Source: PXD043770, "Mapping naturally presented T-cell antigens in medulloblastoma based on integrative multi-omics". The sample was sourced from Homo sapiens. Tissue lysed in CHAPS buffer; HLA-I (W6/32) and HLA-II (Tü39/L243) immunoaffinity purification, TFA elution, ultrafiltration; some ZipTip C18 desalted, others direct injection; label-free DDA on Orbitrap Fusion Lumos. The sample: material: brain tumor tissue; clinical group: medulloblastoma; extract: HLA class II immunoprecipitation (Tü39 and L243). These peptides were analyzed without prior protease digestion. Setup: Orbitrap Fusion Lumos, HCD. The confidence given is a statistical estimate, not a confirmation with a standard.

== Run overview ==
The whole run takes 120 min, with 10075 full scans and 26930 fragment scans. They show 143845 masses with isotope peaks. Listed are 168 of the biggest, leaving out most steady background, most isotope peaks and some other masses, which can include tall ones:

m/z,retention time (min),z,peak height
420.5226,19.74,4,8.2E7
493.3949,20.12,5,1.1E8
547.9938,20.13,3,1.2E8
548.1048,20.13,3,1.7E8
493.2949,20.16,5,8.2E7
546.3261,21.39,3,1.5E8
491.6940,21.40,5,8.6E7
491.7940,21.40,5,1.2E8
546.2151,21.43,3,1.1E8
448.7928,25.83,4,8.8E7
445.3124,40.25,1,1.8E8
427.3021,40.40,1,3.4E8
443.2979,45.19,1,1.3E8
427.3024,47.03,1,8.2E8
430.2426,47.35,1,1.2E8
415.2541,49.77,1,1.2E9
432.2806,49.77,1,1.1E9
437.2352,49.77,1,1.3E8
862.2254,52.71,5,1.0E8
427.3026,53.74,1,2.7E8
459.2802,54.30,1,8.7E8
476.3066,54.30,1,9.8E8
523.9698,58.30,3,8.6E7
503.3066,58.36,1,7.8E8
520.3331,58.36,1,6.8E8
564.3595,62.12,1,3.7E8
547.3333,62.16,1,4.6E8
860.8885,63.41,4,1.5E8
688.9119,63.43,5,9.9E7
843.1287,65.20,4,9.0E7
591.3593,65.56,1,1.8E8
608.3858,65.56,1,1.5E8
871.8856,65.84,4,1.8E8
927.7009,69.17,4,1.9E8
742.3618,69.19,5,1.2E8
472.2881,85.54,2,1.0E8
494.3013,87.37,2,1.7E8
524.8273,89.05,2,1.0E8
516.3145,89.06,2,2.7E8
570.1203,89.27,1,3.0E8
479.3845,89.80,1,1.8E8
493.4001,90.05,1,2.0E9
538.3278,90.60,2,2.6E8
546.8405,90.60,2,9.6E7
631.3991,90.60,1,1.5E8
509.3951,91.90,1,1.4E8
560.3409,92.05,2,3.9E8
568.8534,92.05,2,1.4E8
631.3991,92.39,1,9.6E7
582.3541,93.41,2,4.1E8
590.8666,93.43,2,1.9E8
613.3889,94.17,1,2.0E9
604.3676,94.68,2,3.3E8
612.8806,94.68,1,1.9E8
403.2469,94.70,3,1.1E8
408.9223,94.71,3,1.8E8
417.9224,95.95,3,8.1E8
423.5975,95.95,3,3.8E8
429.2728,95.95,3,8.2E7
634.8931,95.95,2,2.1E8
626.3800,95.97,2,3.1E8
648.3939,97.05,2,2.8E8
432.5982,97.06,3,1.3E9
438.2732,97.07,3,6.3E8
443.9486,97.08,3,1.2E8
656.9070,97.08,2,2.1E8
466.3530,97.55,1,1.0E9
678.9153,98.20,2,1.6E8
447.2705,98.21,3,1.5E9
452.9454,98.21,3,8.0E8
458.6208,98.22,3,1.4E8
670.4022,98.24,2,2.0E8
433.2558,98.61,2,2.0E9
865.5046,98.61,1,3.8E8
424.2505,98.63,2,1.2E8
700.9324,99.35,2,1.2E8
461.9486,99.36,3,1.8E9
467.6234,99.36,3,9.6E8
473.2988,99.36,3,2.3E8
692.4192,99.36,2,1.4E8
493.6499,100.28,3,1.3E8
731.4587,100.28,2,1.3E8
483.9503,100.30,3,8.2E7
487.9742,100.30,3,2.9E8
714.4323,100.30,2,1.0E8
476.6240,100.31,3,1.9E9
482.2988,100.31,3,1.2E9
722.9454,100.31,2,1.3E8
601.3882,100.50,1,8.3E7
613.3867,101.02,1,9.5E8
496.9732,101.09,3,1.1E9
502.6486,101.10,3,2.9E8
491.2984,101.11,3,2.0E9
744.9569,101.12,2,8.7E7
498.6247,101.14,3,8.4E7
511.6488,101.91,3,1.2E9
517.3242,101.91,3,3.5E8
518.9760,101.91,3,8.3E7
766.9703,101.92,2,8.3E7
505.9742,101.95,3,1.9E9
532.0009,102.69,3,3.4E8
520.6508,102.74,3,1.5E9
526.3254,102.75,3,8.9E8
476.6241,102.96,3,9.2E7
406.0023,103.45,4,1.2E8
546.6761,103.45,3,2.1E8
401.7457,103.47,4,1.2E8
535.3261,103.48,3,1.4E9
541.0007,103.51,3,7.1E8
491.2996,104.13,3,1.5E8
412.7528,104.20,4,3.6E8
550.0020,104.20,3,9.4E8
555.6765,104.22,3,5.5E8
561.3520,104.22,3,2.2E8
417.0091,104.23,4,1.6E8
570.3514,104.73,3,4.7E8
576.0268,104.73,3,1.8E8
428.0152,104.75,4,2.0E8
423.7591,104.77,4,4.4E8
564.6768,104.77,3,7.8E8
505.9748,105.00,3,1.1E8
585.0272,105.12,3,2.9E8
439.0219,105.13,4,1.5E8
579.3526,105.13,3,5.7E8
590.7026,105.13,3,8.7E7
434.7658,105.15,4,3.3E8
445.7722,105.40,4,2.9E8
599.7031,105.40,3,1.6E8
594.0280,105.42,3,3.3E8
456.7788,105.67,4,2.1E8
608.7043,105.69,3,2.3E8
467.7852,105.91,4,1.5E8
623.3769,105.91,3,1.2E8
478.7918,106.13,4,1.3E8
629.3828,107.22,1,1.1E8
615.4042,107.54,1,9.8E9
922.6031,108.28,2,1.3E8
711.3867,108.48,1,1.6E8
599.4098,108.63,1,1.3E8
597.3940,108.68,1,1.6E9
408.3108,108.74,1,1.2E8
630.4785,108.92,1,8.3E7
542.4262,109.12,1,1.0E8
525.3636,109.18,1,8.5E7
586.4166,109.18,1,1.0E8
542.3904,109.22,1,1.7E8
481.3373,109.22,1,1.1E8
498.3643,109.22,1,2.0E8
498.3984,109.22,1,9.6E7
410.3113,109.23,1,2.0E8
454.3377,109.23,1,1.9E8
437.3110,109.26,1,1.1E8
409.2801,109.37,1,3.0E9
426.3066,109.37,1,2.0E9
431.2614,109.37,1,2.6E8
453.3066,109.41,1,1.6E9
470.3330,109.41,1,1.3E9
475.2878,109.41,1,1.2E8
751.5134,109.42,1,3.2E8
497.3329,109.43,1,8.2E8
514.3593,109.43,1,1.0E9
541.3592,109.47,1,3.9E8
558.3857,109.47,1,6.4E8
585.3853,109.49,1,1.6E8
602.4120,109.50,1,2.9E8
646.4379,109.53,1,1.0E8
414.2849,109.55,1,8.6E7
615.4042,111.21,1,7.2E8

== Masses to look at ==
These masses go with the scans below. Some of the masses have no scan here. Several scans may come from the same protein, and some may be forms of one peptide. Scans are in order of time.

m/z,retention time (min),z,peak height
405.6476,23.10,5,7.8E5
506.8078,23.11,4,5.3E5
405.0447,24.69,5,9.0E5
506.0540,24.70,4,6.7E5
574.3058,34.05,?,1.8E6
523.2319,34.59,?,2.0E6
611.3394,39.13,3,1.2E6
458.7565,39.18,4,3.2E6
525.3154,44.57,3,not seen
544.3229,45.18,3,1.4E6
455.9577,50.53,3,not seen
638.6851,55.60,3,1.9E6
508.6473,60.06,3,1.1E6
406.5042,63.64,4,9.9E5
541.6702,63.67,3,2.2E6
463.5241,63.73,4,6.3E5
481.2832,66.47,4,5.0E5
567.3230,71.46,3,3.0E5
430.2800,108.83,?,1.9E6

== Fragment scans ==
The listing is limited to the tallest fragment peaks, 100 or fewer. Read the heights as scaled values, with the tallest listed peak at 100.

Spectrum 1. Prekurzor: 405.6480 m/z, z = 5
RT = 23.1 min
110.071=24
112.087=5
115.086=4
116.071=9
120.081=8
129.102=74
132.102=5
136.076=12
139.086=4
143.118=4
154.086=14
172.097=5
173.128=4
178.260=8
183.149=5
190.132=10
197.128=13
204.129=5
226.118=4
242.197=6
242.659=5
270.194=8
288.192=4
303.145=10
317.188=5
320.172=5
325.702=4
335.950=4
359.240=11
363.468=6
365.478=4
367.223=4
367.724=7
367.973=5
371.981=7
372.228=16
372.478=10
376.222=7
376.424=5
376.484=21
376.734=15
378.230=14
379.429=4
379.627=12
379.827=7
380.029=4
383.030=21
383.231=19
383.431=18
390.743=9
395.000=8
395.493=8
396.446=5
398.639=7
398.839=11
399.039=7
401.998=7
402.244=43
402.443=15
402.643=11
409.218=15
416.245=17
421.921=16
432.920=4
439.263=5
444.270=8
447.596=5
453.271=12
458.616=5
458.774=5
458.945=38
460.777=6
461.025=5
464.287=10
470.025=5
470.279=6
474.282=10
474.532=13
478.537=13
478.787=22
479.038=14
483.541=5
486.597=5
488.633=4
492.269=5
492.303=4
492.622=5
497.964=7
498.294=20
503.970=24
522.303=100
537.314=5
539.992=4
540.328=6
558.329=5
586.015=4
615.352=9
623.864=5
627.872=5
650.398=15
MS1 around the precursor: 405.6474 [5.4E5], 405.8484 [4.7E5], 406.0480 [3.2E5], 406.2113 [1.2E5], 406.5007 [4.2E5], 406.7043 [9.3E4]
Peptide candidates:
* RIHTVRVRGGNKKYRAL [secure]
Source protein: Small ribosomal subunit protein eS8 (RPS8, P62241)
Peak annotations:
* 110.071 = imm H
* 112.087 = imm R-NH3
* 132.102 = y1
* 136.076 = imm Y
* 204.129 = b3(2+)
* 242.197 = a2
* 270.194 = b2
* 317.188 = y8(3+)
* 325.702 = y5(2+)
* 359.240 = y3
* 378.230 = b10(3+)
* 402.244 = precursor-NH3(5+)
* 402.443 = precursor-NH3(5+) M+1
* 402.643 = precursor-NH3(5+) M+2
* 416.245 = b11(3+)
* 458.945 = b12(3+)
* 522.303 = y4
* 539.992 = y14(3+)
* 540.328 = y14(3+) M+1
* 558.329 = b10-NH3(2+)
* 615.352 = b11-NH3(2+)
* 623.864 = b11(2+)
* 650.398 = y5

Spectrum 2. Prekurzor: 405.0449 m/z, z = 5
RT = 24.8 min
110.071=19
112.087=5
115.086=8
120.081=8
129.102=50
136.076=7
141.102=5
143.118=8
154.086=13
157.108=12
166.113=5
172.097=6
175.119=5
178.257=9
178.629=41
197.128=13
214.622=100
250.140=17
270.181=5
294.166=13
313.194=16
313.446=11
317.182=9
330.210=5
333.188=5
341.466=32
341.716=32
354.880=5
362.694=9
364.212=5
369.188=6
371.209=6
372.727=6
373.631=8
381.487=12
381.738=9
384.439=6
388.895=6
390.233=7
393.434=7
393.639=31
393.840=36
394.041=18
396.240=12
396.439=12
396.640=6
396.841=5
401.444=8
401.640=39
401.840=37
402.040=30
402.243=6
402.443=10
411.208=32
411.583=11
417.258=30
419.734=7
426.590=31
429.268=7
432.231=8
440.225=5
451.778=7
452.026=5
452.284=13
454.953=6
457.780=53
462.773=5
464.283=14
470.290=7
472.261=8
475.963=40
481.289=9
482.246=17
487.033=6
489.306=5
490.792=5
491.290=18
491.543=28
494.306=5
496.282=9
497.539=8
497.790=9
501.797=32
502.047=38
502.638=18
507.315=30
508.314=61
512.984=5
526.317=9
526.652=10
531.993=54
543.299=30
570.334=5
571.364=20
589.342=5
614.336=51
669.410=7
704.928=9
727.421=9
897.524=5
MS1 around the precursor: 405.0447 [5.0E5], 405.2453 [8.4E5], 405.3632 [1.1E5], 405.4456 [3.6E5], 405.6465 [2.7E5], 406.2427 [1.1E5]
Peptide candidates:
* RRDAPAGRKVGLIAARRTG [secure]
Source protein: Large ribosomal subunit protein uL2 (RPL8, P62917)
Peak annotations:
* 112.087 = imm R-NH3
* 157.108 = b2(2+)
* 214.622 = b3(2+)
* 250.140 = b4(2+)
* 270.181 = internal-VGL
* 294.166 = b8(3+)
* 333.188 = y3
* 362.694 = b7(2+)
* 364.212 = y7-NH3(2+)
* 372.727 = y7(2+)
* 388.895 = b11(3+)
* 401.444 = precursor-H2O(5+)
* 401.640 = precursor-NH3(5+)
* 401.840 = precursor-NH3(5+) M+1
* 402.040 = precursor-NH3(5+) M+2
* 402.243 = precursor-NH3(5+) M+3
* 411.208 = b3-NH3
* 426.590 = b12(3+)
* 429.268 = y8(2+)
* 432.231 = b8-NH3(2+)
* 440.225 = internal-RDAP
* 452.284 = y13(3+)
* 457.780 = y9(2+)
* 464.283 = b13(3+)
* 472.261 = y4-NH3
* 475.963 = y14(3+)
* 482.246 = b4-NH3
* 496.282 = b9-NH3(2+)
* 507.315 = y10(2+)
* 508.314 = y15(3+)
* 531.993 = y16(3+)
* 543.299 = y5-NH3
* 570.334 = y17(3+)
* 571.364 = y11(2+)
* 614.336 = y6-NH3
* 669.410 = y13-NH3(2+)
* 704.928 = y14-NH3(2+)
* 727.421 = y7-NH3
* 897.524 = y9-NH3

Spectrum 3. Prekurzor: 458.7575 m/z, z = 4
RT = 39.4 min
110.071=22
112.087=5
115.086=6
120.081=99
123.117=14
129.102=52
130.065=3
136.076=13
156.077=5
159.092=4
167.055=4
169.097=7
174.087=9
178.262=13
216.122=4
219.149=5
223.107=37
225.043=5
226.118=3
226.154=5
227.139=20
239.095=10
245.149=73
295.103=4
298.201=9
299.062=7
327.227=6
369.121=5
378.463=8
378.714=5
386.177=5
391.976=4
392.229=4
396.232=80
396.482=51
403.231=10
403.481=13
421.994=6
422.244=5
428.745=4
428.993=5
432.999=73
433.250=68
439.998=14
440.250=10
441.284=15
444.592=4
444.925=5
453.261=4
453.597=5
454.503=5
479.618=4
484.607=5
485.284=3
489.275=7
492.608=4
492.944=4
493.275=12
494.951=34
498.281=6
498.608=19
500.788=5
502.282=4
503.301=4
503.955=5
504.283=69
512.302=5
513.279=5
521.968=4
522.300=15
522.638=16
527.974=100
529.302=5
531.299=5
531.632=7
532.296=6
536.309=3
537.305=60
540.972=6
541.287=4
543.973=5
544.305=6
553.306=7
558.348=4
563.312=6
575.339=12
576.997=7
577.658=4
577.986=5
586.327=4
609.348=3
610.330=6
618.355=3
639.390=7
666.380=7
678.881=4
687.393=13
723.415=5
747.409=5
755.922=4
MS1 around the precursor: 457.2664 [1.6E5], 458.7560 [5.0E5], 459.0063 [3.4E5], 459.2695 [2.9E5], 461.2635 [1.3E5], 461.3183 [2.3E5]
Peptide candidates:
* [+42.0106]-SRQVVRSSKFRHVFG [probable]
Source protein: Coronin-1A (CORO1A, P31146)
Peak annotations:
* 110.071 = imm H
* 112.087 = imm R-NH3
* 120.081 = imm F
* 223.107 = y2
* 454.503 = precursor-NH3(4+)
* 485.284 = a4
* 489.275 = y8(2+)
* 504.283 = b12(3+)
* 513.279 = b4
* 537.305 = b13(3+)
* 586.327 = b14(3+)
* 609.348 = b10(2+)
* 678.881 = b11-NH3(2+)
* 687.393 = b11(2+)
* 747.409 = b12-NH3(2+)
* 755.922 = b12(2+)

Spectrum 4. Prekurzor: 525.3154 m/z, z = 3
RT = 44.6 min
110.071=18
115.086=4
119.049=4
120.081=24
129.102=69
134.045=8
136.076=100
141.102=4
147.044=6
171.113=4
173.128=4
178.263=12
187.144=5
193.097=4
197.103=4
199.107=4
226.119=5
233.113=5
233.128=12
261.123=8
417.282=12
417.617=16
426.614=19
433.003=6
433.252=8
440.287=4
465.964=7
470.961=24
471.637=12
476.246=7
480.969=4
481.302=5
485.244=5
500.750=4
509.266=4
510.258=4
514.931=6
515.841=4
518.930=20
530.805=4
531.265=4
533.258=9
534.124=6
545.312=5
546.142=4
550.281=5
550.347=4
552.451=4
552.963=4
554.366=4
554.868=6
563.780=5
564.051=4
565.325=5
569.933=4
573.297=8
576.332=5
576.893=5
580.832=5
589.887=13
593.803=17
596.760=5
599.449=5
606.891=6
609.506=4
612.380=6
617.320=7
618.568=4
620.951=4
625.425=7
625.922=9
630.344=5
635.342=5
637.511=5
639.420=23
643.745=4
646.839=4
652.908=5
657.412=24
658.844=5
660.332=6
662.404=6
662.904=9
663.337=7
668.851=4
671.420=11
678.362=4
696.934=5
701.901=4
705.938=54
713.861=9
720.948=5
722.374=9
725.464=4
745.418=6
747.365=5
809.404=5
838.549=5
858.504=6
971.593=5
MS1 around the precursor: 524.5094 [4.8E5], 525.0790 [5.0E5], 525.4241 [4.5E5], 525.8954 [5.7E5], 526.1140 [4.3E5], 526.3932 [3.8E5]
Peptide candidates:
* YPTIKILKKGQAVD [secure]
Source protein: Protein disulfide-isomerase A4 (PDIA4, P13667)
Peak annotations:
* 134.045 = y1
* 136.076 = imm Y
* 233.113 = y2
* 233.128 = a2
* 261.123 = b2
* 440.287 = internal-PTIK
* 470.961 = y13(3+)
* 550.347 = y10(2+)
* 606.891 = y11(2+)
* 617.320 = y6
* 657.412 = y12(2+)
* 662.404 = b12-H2O(2+)
* 662.904 = b12-NH3(2+)
* 671.420 = b12(2+)
* 696.934 = y13-H2O(2+)
* 705.938 = y13(2+)
* 720.948 = b13(2+)
* 745.418 = y7
* 858.504 = y8
* 971.593 = y9

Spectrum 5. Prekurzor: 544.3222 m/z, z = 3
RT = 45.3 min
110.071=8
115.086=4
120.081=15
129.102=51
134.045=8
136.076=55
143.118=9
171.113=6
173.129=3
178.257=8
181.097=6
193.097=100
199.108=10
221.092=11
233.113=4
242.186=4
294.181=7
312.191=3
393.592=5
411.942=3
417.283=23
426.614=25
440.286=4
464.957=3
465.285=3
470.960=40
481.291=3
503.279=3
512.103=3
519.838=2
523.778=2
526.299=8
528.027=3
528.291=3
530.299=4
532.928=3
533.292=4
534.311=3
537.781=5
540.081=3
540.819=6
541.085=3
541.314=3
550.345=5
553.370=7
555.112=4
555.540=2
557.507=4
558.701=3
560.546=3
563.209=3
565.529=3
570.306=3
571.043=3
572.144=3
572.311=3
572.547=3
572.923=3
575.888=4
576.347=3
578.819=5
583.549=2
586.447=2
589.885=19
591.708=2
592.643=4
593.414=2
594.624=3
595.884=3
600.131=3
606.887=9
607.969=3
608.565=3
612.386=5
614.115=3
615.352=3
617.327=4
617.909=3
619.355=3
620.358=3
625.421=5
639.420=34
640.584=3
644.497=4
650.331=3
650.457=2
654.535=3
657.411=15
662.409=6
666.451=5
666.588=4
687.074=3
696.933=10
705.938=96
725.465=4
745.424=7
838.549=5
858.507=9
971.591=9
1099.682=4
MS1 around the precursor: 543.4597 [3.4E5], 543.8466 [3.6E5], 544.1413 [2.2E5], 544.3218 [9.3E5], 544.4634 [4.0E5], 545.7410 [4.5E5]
Compared with scan 4, the neutral mass is about 57.02 Da heavier. The peaks in common include scan 4's y7, y8, y9, y10(2+), y11(2+), y12(2+), y13(2+) and y13(3+).
Peptide candidates:
* GYPTIKILKKGQAVD [secure]
Source protein: Protein disulfide-isomerase A4 (PDIA4, P13667)
Peak annotations:
* 134.045 = y1
* 136.076 = imm Y
* 143.118 = internal-AV-CO
* 171.113 = internal-AV
* 181.097 = internal-PT-H2O
* 193.097 = a2
* 199.108 = internal-PT
* 221.092 = b2
* 233.113 = y2
* 242.186 = internal-IK
* 294.181 = internal-PTI-H2O
* 312.191 = internal-PTI
* 440.286 = internal-PTIK
* 470.960 = y13(3+)
* 550.345 = y10(2+)
* 553.370 = internal-PTIKI
* 606.887 = y11(2+)
* 617.327 = y6
* 657.411 = y12(2+)
* 666.451 = internal-PTIKIL
* 696.933 = y13-H2O(2+)
* 705.938 = y13(2+)
* 745.424 = y7
* 858.507 = y8
* 971.591 = y9
* 1099.682 = y10

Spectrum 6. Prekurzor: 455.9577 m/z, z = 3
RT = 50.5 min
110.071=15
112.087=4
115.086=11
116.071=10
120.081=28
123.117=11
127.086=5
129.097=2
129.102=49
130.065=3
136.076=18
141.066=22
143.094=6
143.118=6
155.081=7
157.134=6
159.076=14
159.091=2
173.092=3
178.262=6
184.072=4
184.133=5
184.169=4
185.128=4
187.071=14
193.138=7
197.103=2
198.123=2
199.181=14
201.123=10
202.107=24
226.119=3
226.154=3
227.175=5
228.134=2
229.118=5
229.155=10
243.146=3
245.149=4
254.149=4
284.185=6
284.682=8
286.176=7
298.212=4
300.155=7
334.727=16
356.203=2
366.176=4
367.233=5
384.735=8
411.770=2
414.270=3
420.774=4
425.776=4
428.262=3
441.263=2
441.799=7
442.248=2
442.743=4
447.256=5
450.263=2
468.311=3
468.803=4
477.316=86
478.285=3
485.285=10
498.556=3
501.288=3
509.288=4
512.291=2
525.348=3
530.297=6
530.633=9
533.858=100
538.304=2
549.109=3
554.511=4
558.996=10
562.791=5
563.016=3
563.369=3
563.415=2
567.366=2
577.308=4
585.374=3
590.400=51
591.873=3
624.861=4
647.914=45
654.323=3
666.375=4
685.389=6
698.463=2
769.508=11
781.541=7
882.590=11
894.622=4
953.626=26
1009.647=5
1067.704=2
Peptide candidates:
* ADIIALARKKGPL [secure]
Source protein: Dihydropyrimidinase-related protein 1 (CRMP1, Q14194)
Peak annotations:
* 112.087 = imm R-NH3
* 127.086 = internal-GP-CO
* 155.081 = internal-GP
* 157.134 = internal-IA-CO
* 159.076 = a2
* 185.128 = internal-IA
* 187.071 = b2
* 199.181 = internal-II-CO
* 201.123 = internal-DI-CO
* 227.175 = internal-II
* 229.118 = internal-DI
* 229.155 = y2
* 286.176 = y3
* 298.212 = internal-IIA
* 300.155 = b3
* 414.270 = y4
* 441.799 = y8(2+)
* 468.803 = y9-NH3(2+)
* 477.316 = y9(2+)
* 533.858 = y10(2+)
* 590.400 = y11(2+)
* 647.914 = y12(2+)
* 698.463 = y6
* 769.508 = y7
* 882.590 = y8
* 953.626 = y9

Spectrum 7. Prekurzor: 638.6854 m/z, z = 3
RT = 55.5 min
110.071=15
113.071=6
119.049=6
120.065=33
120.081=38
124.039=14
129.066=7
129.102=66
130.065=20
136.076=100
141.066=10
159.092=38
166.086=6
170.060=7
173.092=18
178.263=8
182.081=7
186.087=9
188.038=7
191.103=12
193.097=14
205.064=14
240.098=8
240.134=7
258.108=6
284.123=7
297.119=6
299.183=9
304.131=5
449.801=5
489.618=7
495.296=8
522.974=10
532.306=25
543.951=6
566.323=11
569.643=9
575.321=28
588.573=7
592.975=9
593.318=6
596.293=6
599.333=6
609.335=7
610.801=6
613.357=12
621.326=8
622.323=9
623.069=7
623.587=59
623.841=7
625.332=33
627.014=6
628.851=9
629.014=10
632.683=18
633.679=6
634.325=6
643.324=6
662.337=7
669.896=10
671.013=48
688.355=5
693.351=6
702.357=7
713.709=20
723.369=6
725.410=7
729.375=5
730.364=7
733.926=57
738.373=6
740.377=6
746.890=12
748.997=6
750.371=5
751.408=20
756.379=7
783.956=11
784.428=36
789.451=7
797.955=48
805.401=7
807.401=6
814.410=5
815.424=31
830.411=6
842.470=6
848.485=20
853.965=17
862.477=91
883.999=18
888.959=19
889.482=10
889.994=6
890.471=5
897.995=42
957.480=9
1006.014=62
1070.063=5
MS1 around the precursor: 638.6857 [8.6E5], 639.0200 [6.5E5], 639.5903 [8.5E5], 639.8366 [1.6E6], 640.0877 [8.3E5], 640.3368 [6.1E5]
Peptide candidates:
* KDRIISEINRLQQEAT [probable]
Source protein: EMILIN-1 (EMILIN1, Q9Y6C2)
Peak annotations:
* 120.065 = y1
* 173.092 = y2-H2O
* 191.103 = y2
* 613.357 = b10(2+)
* 632.683 = precursor-H2O(3+)
* 669.896 = b11(2+)
* 725.410 = b12-NH3(2+)
* 733.926 = b12(2+)
* 797.955 = b13(2+)
* 842.470 = b7
* 853.965 = b14-NH3(2+)
* 862.477 = b14(2+)
* 889.482 = b15-NH3(2+)
* 897.995 = b15(2+)

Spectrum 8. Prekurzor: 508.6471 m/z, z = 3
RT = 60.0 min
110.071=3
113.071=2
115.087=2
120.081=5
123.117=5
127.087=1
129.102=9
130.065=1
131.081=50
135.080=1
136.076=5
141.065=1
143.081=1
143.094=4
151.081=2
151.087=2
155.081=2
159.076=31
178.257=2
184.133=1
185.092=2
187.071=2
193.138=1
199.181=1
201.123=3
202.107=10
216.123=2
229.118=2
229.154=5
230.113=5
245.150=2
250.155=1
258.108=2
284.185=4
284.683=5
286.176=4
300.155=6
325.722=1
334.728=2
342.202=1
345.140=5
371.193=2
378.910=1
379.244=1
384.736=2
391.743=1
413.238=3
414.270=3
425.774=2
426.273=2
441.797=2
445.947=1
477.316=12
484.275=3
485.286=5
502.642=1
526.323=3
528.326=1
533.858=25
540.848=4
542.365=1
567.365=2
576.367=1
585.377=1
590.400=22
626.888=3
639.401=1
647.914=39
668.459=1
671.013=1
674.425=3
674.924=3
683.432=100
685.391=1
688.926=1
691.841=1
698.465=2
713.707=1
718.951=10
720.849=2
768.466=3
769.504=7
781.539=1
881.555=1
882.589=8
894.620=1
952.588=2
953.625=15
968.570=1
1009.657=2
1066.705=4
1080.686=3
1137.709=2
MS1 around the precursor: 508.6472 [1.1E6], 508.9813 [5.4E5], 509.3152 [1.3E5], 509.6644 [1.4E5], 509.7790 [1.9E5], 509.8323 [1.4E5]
Relative to scan 6, the neutral mass is about 158.07 Da heavier. The peaks in common include that scan's y7, y8, y8(2+), y9, y9(2+), y10(2+), y11(2+) and y12(2+). Moved by the same mass: scan 6's b2 to 345.140 (b4 here).
Peptide candidates:
* SAADIIALARKKGPL [secure]
Source protein: Dihydropyrimidinase-related protein 1 (CRMP1, Q14194)
Peak annotations:
* 115.087 = internal-AA-CO
* 127.087 = internal-GP-CO
* 131.081 = a2
* 141.065 = b2-H2O
* 143.081 = internal-AA
* 155.081 = internal-GP
* 159.076 = b2
* 187.071 = internal-AD
* 201.123 = internal-DI-CO
* 229.118 = internal-DI
* 229.154 = y2
* 230.113 = b3
* 258.108 = internal-AAD
* 286.176 = y3
* 300.155 = internal-ADI
* 342.202 = internal-DII
* 345.140 = b4
* 371.193 = internal-AADI
* 413.238 = internal-ADII
* 414.270 = y4
* 441.797 = y8(2+)
* 477.316 = y9(2+)
* 502.642 = precursor-H2O(3+)
* 533.858 = y10(2+)
* 542.365 = y5
* 590.400 = y11(2+)
* 647.914 = y12(2+)
* 674.425 = y13-H2O(2+)
* 674.924 = y13-NH3(2+)
* 683.432 = y13(2+)
* 698.465 = y6
* 718.951 = y14(2+)
* 769.504 = y7
* 882.589 = y8
* 953.625 = y9
* 1066.705 = y10

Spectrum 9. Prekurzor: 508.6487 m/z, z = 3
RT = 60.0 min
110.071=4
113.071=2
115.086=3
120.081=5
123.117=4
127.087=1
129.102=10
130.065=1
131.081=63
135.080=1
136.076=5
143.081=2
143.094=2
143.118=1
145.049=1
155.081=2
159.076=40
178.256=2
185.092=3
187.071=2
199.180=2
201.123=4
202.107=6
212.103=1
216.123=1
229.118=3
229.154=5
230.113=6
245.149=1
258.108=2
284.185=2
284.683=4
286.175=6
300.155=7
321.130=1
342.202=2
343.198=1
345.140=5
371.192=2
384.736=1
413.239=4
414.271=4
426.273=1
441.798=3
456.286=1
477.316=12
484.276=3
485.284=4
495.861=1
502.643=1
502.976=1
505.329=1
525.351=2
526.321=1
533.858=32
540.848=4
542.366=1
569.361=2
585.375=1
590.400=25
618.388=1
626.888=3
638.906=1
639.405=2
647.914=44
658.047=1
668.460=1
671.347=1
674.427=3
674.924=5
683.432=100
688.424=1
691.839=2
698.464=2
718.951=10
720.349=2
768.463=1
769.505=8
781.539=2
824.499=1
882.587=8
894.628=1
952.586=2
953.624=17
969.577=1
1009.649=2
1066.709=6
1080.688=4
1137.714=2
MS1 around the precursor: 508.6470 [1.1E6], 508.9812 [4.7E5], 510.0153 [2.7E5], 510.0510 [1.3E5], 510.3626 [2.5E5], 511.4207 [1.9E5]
Same precursor as scan 8 and at about the same time. Shared peaks include scan 8's y9, y9(2+), y10, y10(2+), y11(2+), y12(2+), y13(2+) and y14(2+).
Peptide candidates:
* SAADIIALARKKGPL [secure]
Source protein: Dihydropyrimidinase-related protein 1 (CRMP1, Q14194)
Peak annotations:
* 115.086 = internal-AA-CO
* 127.087 = internal-GP-CO
* 131.081 = a2
* 143.081 = internal-AA
* 155.081 = internal-GP
* 159.076 = b2
* 187.071 = internal-AD
* 201.123 = internal-DI-CO
* 212.103 = b3-H2O
* 229.118 = internal-DI
* 229.154 = y2
* 230.113 = b3
* 258.108 = internal-AAD
* 286.175 = y3
* 300.155 = internal-ADI
* 342.202 = internal-DII
* 345.140 = b4
* 371.192 = internal-AADI
* 413.239 = internal-ADII
* 414.271 = y4
* 441.798 = y8(2+)
* 477.316 = y9(2+)
* 502.643 = precursor-H2O(3+)
* 502.976 = precursor-NH3(3+)
* 533.858 = y10(2+)
* 542.366 = y5
* 590.400 = y11(2+)
* 638.906 = y12-H2O(2+)
* 639.405 = y12-NH3(2+)
* 647.914 = y12(2+)
* 674.427 = y13-H2O(2+)
* 674.924 = y13-NH3(2+)
* 683.432 = y13(2+)
* 698.464 = y6
* 718.951 = y14(2+)
* 769.505 = y7
* 882.587 = y8
* 953.624 = y9
* 1066.709 = y10

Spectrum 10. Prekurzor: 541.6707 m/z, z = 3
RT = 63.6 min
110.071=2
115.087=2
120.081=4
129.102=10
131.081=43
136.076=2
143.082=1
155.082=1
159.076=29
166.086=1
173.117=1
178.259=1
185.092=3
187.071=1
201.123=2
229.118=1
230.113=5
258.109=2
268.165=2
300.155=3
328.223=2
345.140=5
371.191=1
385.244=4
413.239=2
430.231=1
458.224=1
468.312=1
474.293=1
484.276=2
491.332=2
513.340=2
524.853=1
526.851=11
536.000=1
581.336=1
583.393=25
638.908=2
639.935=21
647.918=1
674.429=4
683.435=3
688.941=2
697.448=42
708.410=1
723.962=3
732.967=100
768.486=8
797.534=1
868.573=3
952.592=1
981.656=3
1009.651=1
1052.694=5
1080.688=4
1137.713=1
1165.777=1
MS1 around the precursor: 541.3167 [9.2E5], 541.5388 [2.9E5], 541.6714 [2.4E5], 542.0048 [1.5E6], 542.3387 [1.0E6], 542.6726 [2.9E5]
Relative to scan 9, the neutral mass is about 99.07 Da heavier. The peaks in common include that scan's b2, b3 and b4. Moved by the same mass: that scan's y2 to 328.223 (y3 here), y3 to 385.244 (y4 here), y4 to 513.340 (y5 here), y6 to 797.534 (y7 here), y7 to 868.573 (y8 here).
Peptide candidates:
* SAADIIALARKKGPLV [secure]
Source protein: Dihydropyrimidinase-related protein 1 (CRMP1, Q14194)
Peak annotations:
* 115.087 = internal-AA-CO
* 131.081 = a2
* 143.082 = internal-AA
* 155.082 = internal-GP
* 159.076 = b2
* 187.071 = internal-AD
* 201.123 = internal-DI-CO
* 229.118 = internal-DI
* 230.113 = b3
* 258.109 = internal-AAD
* 268.165 = internal-GPL
* 300.155 = internal-ADI
* 328.223 = y3
* 345.140 = b4
* 371.191 = internal-AADI
* 385.244 = y4
* 413.239 = internal-ADII
* 430.231 = a5
* 458.224 = b5
* 491.332 = y9(2+)
* 513.340 = y5
* 526.851 = y10(2+)
* 583.393 = y11(2+)
* 639.935 = y12(2+)
* 688.941 = y13-NH3(2+)
* 697.448 = y13(2+)
* 723.962 = y14-H2O(2+)
* 732.967 = y14(2+)
* 768.486 = y15(2+)
* 797.534 = y7
* 868.573 = y8
* 981.656 = y9
* 1052.694 = y10
* 1165.777 = y11

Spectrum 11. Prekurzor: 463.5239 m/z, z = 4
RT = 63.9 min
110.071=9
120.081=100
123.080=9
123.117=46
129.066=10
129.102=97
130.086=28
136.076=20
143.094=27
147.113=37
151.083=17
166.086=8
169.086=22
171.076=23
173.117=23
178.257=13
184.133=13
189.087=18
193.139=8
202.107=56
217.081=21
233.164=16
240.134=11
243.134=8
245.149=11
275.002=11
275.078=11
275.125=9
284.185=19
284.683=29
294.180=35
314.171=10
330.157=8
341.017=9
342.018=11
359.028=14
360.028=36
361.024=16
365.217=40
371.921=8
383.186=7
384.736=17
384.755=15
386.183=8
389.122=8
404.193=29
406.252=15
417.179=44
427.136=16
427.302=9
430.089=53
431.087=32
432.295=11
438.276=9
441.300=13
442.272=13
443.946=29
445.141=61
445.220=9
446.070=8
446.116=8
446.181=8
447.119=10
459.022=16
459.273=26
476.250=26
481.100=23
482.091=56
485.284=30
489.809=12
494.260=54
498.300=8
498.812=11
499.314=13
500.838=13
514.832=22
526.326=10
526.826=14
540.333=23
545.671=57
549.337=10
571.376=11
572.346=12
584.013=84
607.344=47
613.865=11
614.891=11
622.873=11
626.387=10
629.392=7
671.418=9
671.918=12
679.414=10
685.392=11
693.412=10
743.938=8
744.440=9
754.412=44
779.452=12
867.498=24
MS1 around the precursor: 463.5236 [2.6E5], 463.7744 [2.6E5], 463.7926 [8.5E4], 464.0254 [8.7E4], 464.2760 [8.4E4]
Peptide candidates:
* TDLRIKEKLFLEAFK [secure]
Source protein: IgG receptor FcRn large subunit p51 (FCGRT, P55899)
Peak annotations:
* 120.081 = imm F
* 129.102 = y1-H2O
* 130.086 = y1-NH3
* 147.113 = y1
* 189.087 = a2
* 217.081 = b2
* 294.180 = y2
* 314.171 = internal-LEA
* 365.217 = y3
* 459.022 = precursor-H2O(4+)
* 459.273 = precursor-H2O(4+) M+1
* 476.250 = y4-H2O
* 494.260 = y4
* 498.300 = y8(2+)
* 540.333 = b9-H2O(2+)
* 545.671 = y13(3+)
* 549.337 = b9(2+)
* 584.013 = y14(3+)
* 607.344 = y5
* 613.865 = b10-H2O(2+)
* 622.873 = b10(2+)
* 679.414 = b11(2+)
* 743.938 = b12(2+)
* 744.440 = b12(2+) M+1
* 754.412 = y6
* 779.452 = b13(2+)
* 867.498 = y7

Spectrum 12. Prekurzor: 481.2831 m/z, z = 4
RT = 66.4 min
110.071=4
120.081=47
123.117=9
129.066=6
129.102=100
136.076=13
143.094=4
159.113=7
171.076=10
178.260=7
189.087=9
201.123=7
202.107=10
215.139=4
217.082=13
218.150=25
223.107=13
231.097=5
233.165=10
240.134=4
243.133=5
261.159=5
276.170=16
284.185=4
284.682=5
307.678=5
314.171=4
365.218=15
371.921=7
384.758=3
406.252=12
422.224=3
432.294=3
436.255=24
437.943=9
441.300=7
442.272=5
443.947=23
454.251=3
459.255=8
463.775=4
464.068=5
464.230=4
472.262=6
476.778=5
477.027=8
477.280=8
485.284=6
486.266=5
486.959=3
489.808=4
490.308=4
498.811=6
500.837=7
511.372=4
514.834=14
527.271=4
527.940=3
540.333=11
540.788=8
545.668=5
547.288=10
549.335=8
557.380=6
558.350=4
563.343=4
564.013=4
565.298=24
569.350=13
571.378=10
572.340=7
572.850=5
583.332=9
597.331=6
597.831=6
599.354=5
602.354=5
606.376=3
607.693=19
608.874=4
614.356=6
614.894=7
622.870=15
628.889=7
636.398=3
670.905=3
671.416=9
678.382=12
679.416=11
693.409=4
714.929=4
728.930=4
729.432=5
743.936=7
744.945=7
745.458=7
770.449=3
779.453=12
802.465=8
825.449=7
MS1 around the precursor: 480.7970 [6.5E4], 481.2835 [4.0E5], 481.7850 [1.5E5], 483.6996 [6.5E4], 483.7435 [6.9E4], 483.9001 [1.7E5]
Against scan 11, this peptide measures about 71.04 Da heavier. Shared peaks include that scan's b2, b9(2+), b10(2+), b11(2+), b12(2+) and b13(2+). Moved by the same mass: that scan's y1 to 218.150 (y2 here), y2 to 365.218 (y3 here), y3 to 436.255 (y4 here), y4 to 565.298 (y5 here), y5 to 678.382 (y6 here).
Peptide candidates:
* TDLRIKEKLFLEAFKA [secure]
Source protein: IgG receptor FcRn large subunit p51 (FCGRT, P55899)
Peak annotations:
* 120.081 = imm F
* 189.087 = a2
* 201.123 = y2-NH3
* 217.082 = b2
* 218.150 = y2
* 314.171 = internal-LEA
* 365.218 = y3
* 436.255 = y4
* 476.778 = precursor-H2O(4+)
* 477.027 = precursor-NH3(4+)
* 477.280 = precursor-NH3(4+) M+1
* 486.266 = b4
* 511.372 = internal-LRIK
* 540.333 = b9-H2O(2+)
* 547.288 = y5-H2O
* 549.335 = b9(2+)
* 565.298 = y5
* 569.350 = y14(3+)
* 599.354 = b5
* 607.693 = y15(3+)
* 614.356 = b10-NH3(2+)
* 622.870 = b10(2+)
* 670.905 = b11-NH3(2+)
* 678.382 = y6
* 679.416 = b11(2+)
* 743.936 = b12(2+)
* 770.449 = b13-H2O(2+)
* 779.453 = b13(2+)
* 825.449 = y7

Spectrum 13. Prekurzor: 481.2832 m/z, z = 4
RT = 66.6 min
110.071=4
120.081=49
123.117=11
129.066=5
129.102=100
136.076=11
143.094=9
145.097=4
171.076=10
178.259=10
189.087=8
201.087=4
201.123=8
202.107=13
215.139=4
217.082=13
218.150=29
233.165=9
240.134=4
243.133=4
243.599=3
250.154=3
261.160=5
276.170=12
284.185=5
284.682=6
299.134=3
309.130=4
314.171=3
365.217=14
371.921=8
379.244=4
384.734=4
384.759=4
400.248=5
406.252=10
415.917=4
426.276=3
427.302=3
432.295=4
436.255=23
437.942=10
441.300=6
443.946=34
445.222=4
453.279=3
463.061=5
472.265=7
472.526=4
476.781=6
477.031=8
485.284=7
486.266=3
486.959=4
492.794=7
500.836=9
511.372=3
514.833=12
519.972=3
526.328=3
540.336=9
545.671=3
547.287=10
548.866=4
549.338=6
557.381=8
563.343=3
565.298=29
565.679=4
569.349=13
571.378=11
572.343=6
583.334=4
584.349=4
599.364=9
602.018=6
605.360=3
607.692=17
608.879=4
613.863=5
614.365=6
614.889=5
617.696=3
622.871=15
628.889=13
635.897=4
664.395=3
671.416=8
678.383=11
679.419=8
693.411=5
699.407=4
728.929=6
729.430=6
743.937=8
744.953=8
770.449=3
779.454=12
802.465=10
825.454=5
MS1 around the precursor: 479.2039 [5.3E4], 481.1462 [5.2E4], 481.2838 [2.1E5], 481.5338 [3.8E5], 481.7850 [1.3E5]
The same precursor as scan 12 and at about the same time. The peaks in common include scan 12's y2, y3, y4, y5, y6, y7, y14(3+) and y15(3+).
Peptide candidates:
* TDLRIKEKLFLEAFKA [secure]
Source protein: IgG receptor FcRn large subunit p51 (FCGRT, P55899)
Peak annotations:
* 120.081 = imm F
* 189.087 = a2
* 201.123 = y2-NH3
* 217.082 = b2
* 218.150 = y2
* 314.171 = internal-LEA
* 365.217 = y3
* 436.255 = y4
* 453.279 = b11(3+)
* 476.781 = precursor-H2O(4+)
* 477.031 = precursor-NH3(4+)
* 486.266 = b4
* 492.794 = b8(2+)
* 511.372 = internal-LRIK
* 519.972 = b13(3+)
* 540.336 = b9-H2O(2+)
* 547.287 = y5-H2O
* 549.338 = b9(2+)
* 565.298 = y5
* 569.349 = y14(3+)
* 607.692 = y15(3+)
* 613.863 = b10-H2O(2+)
* 614.365 = b10-NH3(2+)
* 622.871 = b10(2+)
* 678.383 = y6
* 679.419 = b11(2+)
* 743.937 = b12(2+)
* 770.449 = b13-H2O(2+)
* 779.454 = b13(2+)
* 825.454 = y7

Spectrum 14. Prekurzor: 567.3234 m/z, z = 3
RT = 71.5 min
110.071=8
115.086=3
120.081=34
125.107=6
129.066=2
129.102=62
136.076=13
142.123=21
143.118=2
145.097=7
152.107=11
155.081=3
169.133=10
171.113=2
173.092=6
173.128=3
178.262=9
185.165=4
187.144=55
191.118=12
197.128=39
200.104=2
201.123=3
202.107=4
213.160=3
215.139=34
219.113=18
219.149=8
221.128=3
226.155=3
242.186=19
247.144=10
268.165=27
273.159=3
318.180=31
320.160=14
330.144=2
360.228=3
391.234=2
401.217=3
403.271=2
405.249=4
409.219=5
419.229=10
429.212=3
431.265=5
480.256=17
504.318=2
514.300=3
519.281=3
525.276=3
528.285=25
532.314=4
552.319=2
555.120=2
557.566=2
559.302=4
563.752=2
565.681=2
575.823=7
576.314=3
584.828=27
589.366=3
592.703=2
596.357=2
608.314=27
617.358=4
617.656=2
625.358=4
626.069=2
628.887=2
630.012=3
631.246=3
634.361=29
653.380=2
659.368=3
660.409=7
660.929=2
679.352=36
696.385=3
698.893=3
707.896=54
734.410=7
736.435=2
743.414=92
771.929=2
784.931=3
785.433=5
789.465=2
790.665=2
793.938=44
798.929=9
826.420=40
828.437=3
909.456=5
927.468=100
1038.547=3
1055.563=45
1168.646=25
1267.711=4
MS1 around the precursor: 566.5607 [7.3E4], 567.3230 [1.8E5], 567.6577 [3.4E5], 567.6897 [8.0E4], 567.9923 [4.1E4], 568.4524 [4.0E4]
Peptide candidates:
* LTAFVLKTFAQARAY [secure]
Source protein: Alpha-2-macroglobulin (A2M, P01023)
Peak annotations:
* 120.081 = imm F
* 136.076 = imm Y
* 145.097 = internal-TA-CO
* 155.081 = internal-TA-H2O
* 173.092 = internal-TA
* 185.165 = internal-VL-CO
* 187.144 = a2
* 191.118 = internal-AF-CO
* 197.128 = b2-H2O
* 200.104 = internal-AQ
* 213.160 = internal-VL
* 215.139 = b2
* 219.113 = internal-AF
* 219.149 = internal-FV-CO
* 242.186 = internal-LK
* 247.144 = internal-FV
* 268.165 = b3-H2O
* 318.180 = internal-AFV
* 320.160 = internal-TAF
* 360.228 = internal-FVL
* 409.219 = y3
* 419.229 = internal-TAFV
* 431.265 = internal-AFVL
* 480.256 = y4
* 504.318 = a5
* 514.300 = b5-H2O
* 519.281 = y9-H2O(2+)
* 528.285 = y9(2+)
* 532.314 = b5
* 575.823 = y10-H2O(2+)
* 576.314 = y10-NH3(2+)
* 584.828 = y10(2+)
* 608.314 = y5
* 625.358 = y11-H2O(2+)
* 634.361 = y11(2+)
* 679.352 = y6
* 698.893 = y12-H2O(2+)
* 707.896 = y12(2+)
* 734.410 = y13-H2O(2+)
* 743.414 = y13(2+)
* 784.931 = y14-H2O(2+)
* 793.938 = y14(2+)
* 826.420 = y7
* 909.456 = y8-H2O
* 927.468 = y8
* 1055.563 = y9
* 1168.646 = y10
* 1267.711 = y11

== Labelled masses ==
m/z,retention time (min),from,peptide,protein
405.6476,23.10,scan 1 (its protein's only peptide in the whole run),RIHTVRVRGGNKKYRAL,RPS8 (rests on one peptide)
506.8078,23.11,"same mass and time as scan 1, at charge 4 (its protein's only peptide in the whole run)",RIHTVRVRGGNKKYRAL,RPS8 (rests on one peptide)
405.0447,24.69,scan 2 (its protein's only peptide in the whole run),RRDAPAGRKVGLIAARRTG,RPL8 (rests on one peptide)
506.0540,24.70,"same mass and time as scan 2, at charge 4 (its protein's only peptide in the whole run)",RRDAPAGRKVGLIAARRTG,RPL8 (rests on one peptide)
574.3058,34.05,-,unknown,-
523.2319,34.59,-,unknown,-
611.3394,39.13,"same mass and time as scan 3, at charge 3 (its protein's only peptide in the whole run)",[+42.0106]-SRQVVRSSKFRHVFG,CORO1A (rests on one peptide)
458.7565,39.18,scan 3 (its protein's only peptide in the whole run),[+42.0106]-SRQVVRSSKFRHVFG,CORO1A (rests on one peptide)
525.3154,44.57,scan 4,YPTIKILKKGQAVD,PDIA4
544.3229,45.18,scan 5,GYPTIKILKKGQAVD,PDIA4
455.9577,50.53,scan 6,ADIIALARKKGPL,CRMP1
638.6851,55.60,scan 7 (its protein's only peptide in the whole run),KDRIISEINRLQQEAT,EMILIN1 (rests on one peptide)
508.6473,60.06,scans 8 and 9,SAADIIALARKKGPL,CRMP1
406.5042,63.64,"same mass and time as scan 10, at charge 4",SAADIIALARKKGPLV,CRMP1
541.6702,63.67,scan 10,SAADIIALARKKGPLV,CRMP1
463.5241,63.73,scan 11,TDLRIKEKLFLEAFK,FCGRT
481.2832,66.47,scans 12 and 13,TDLRIKEKLFLEAFKA,FCGRT
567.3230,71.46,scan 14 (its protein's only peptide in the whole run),LTAFVLKTFAQARAY,A2M (rests on one peptide)
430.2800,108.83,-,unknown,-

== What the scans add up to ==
- Scans 4 and 5: 2 peptides of Protein disulfide-isomerase A4 (PDIA4, P13667). These scans cover residues 136-150 of its 645 residues.
- Scans 6, 8, 9 and 10: 3 peptides of Dihydropyrimidinase-related protein 1 (CRMP1, Q14194). These scans cover residues 259-274 of its 572 residues.
- Scans 11, 12 and 13: 2 peptides of IgG receptor FcRn large subunit p51 (FCGRT, P55899). These scans cover residues 89-104 of its 365 residues.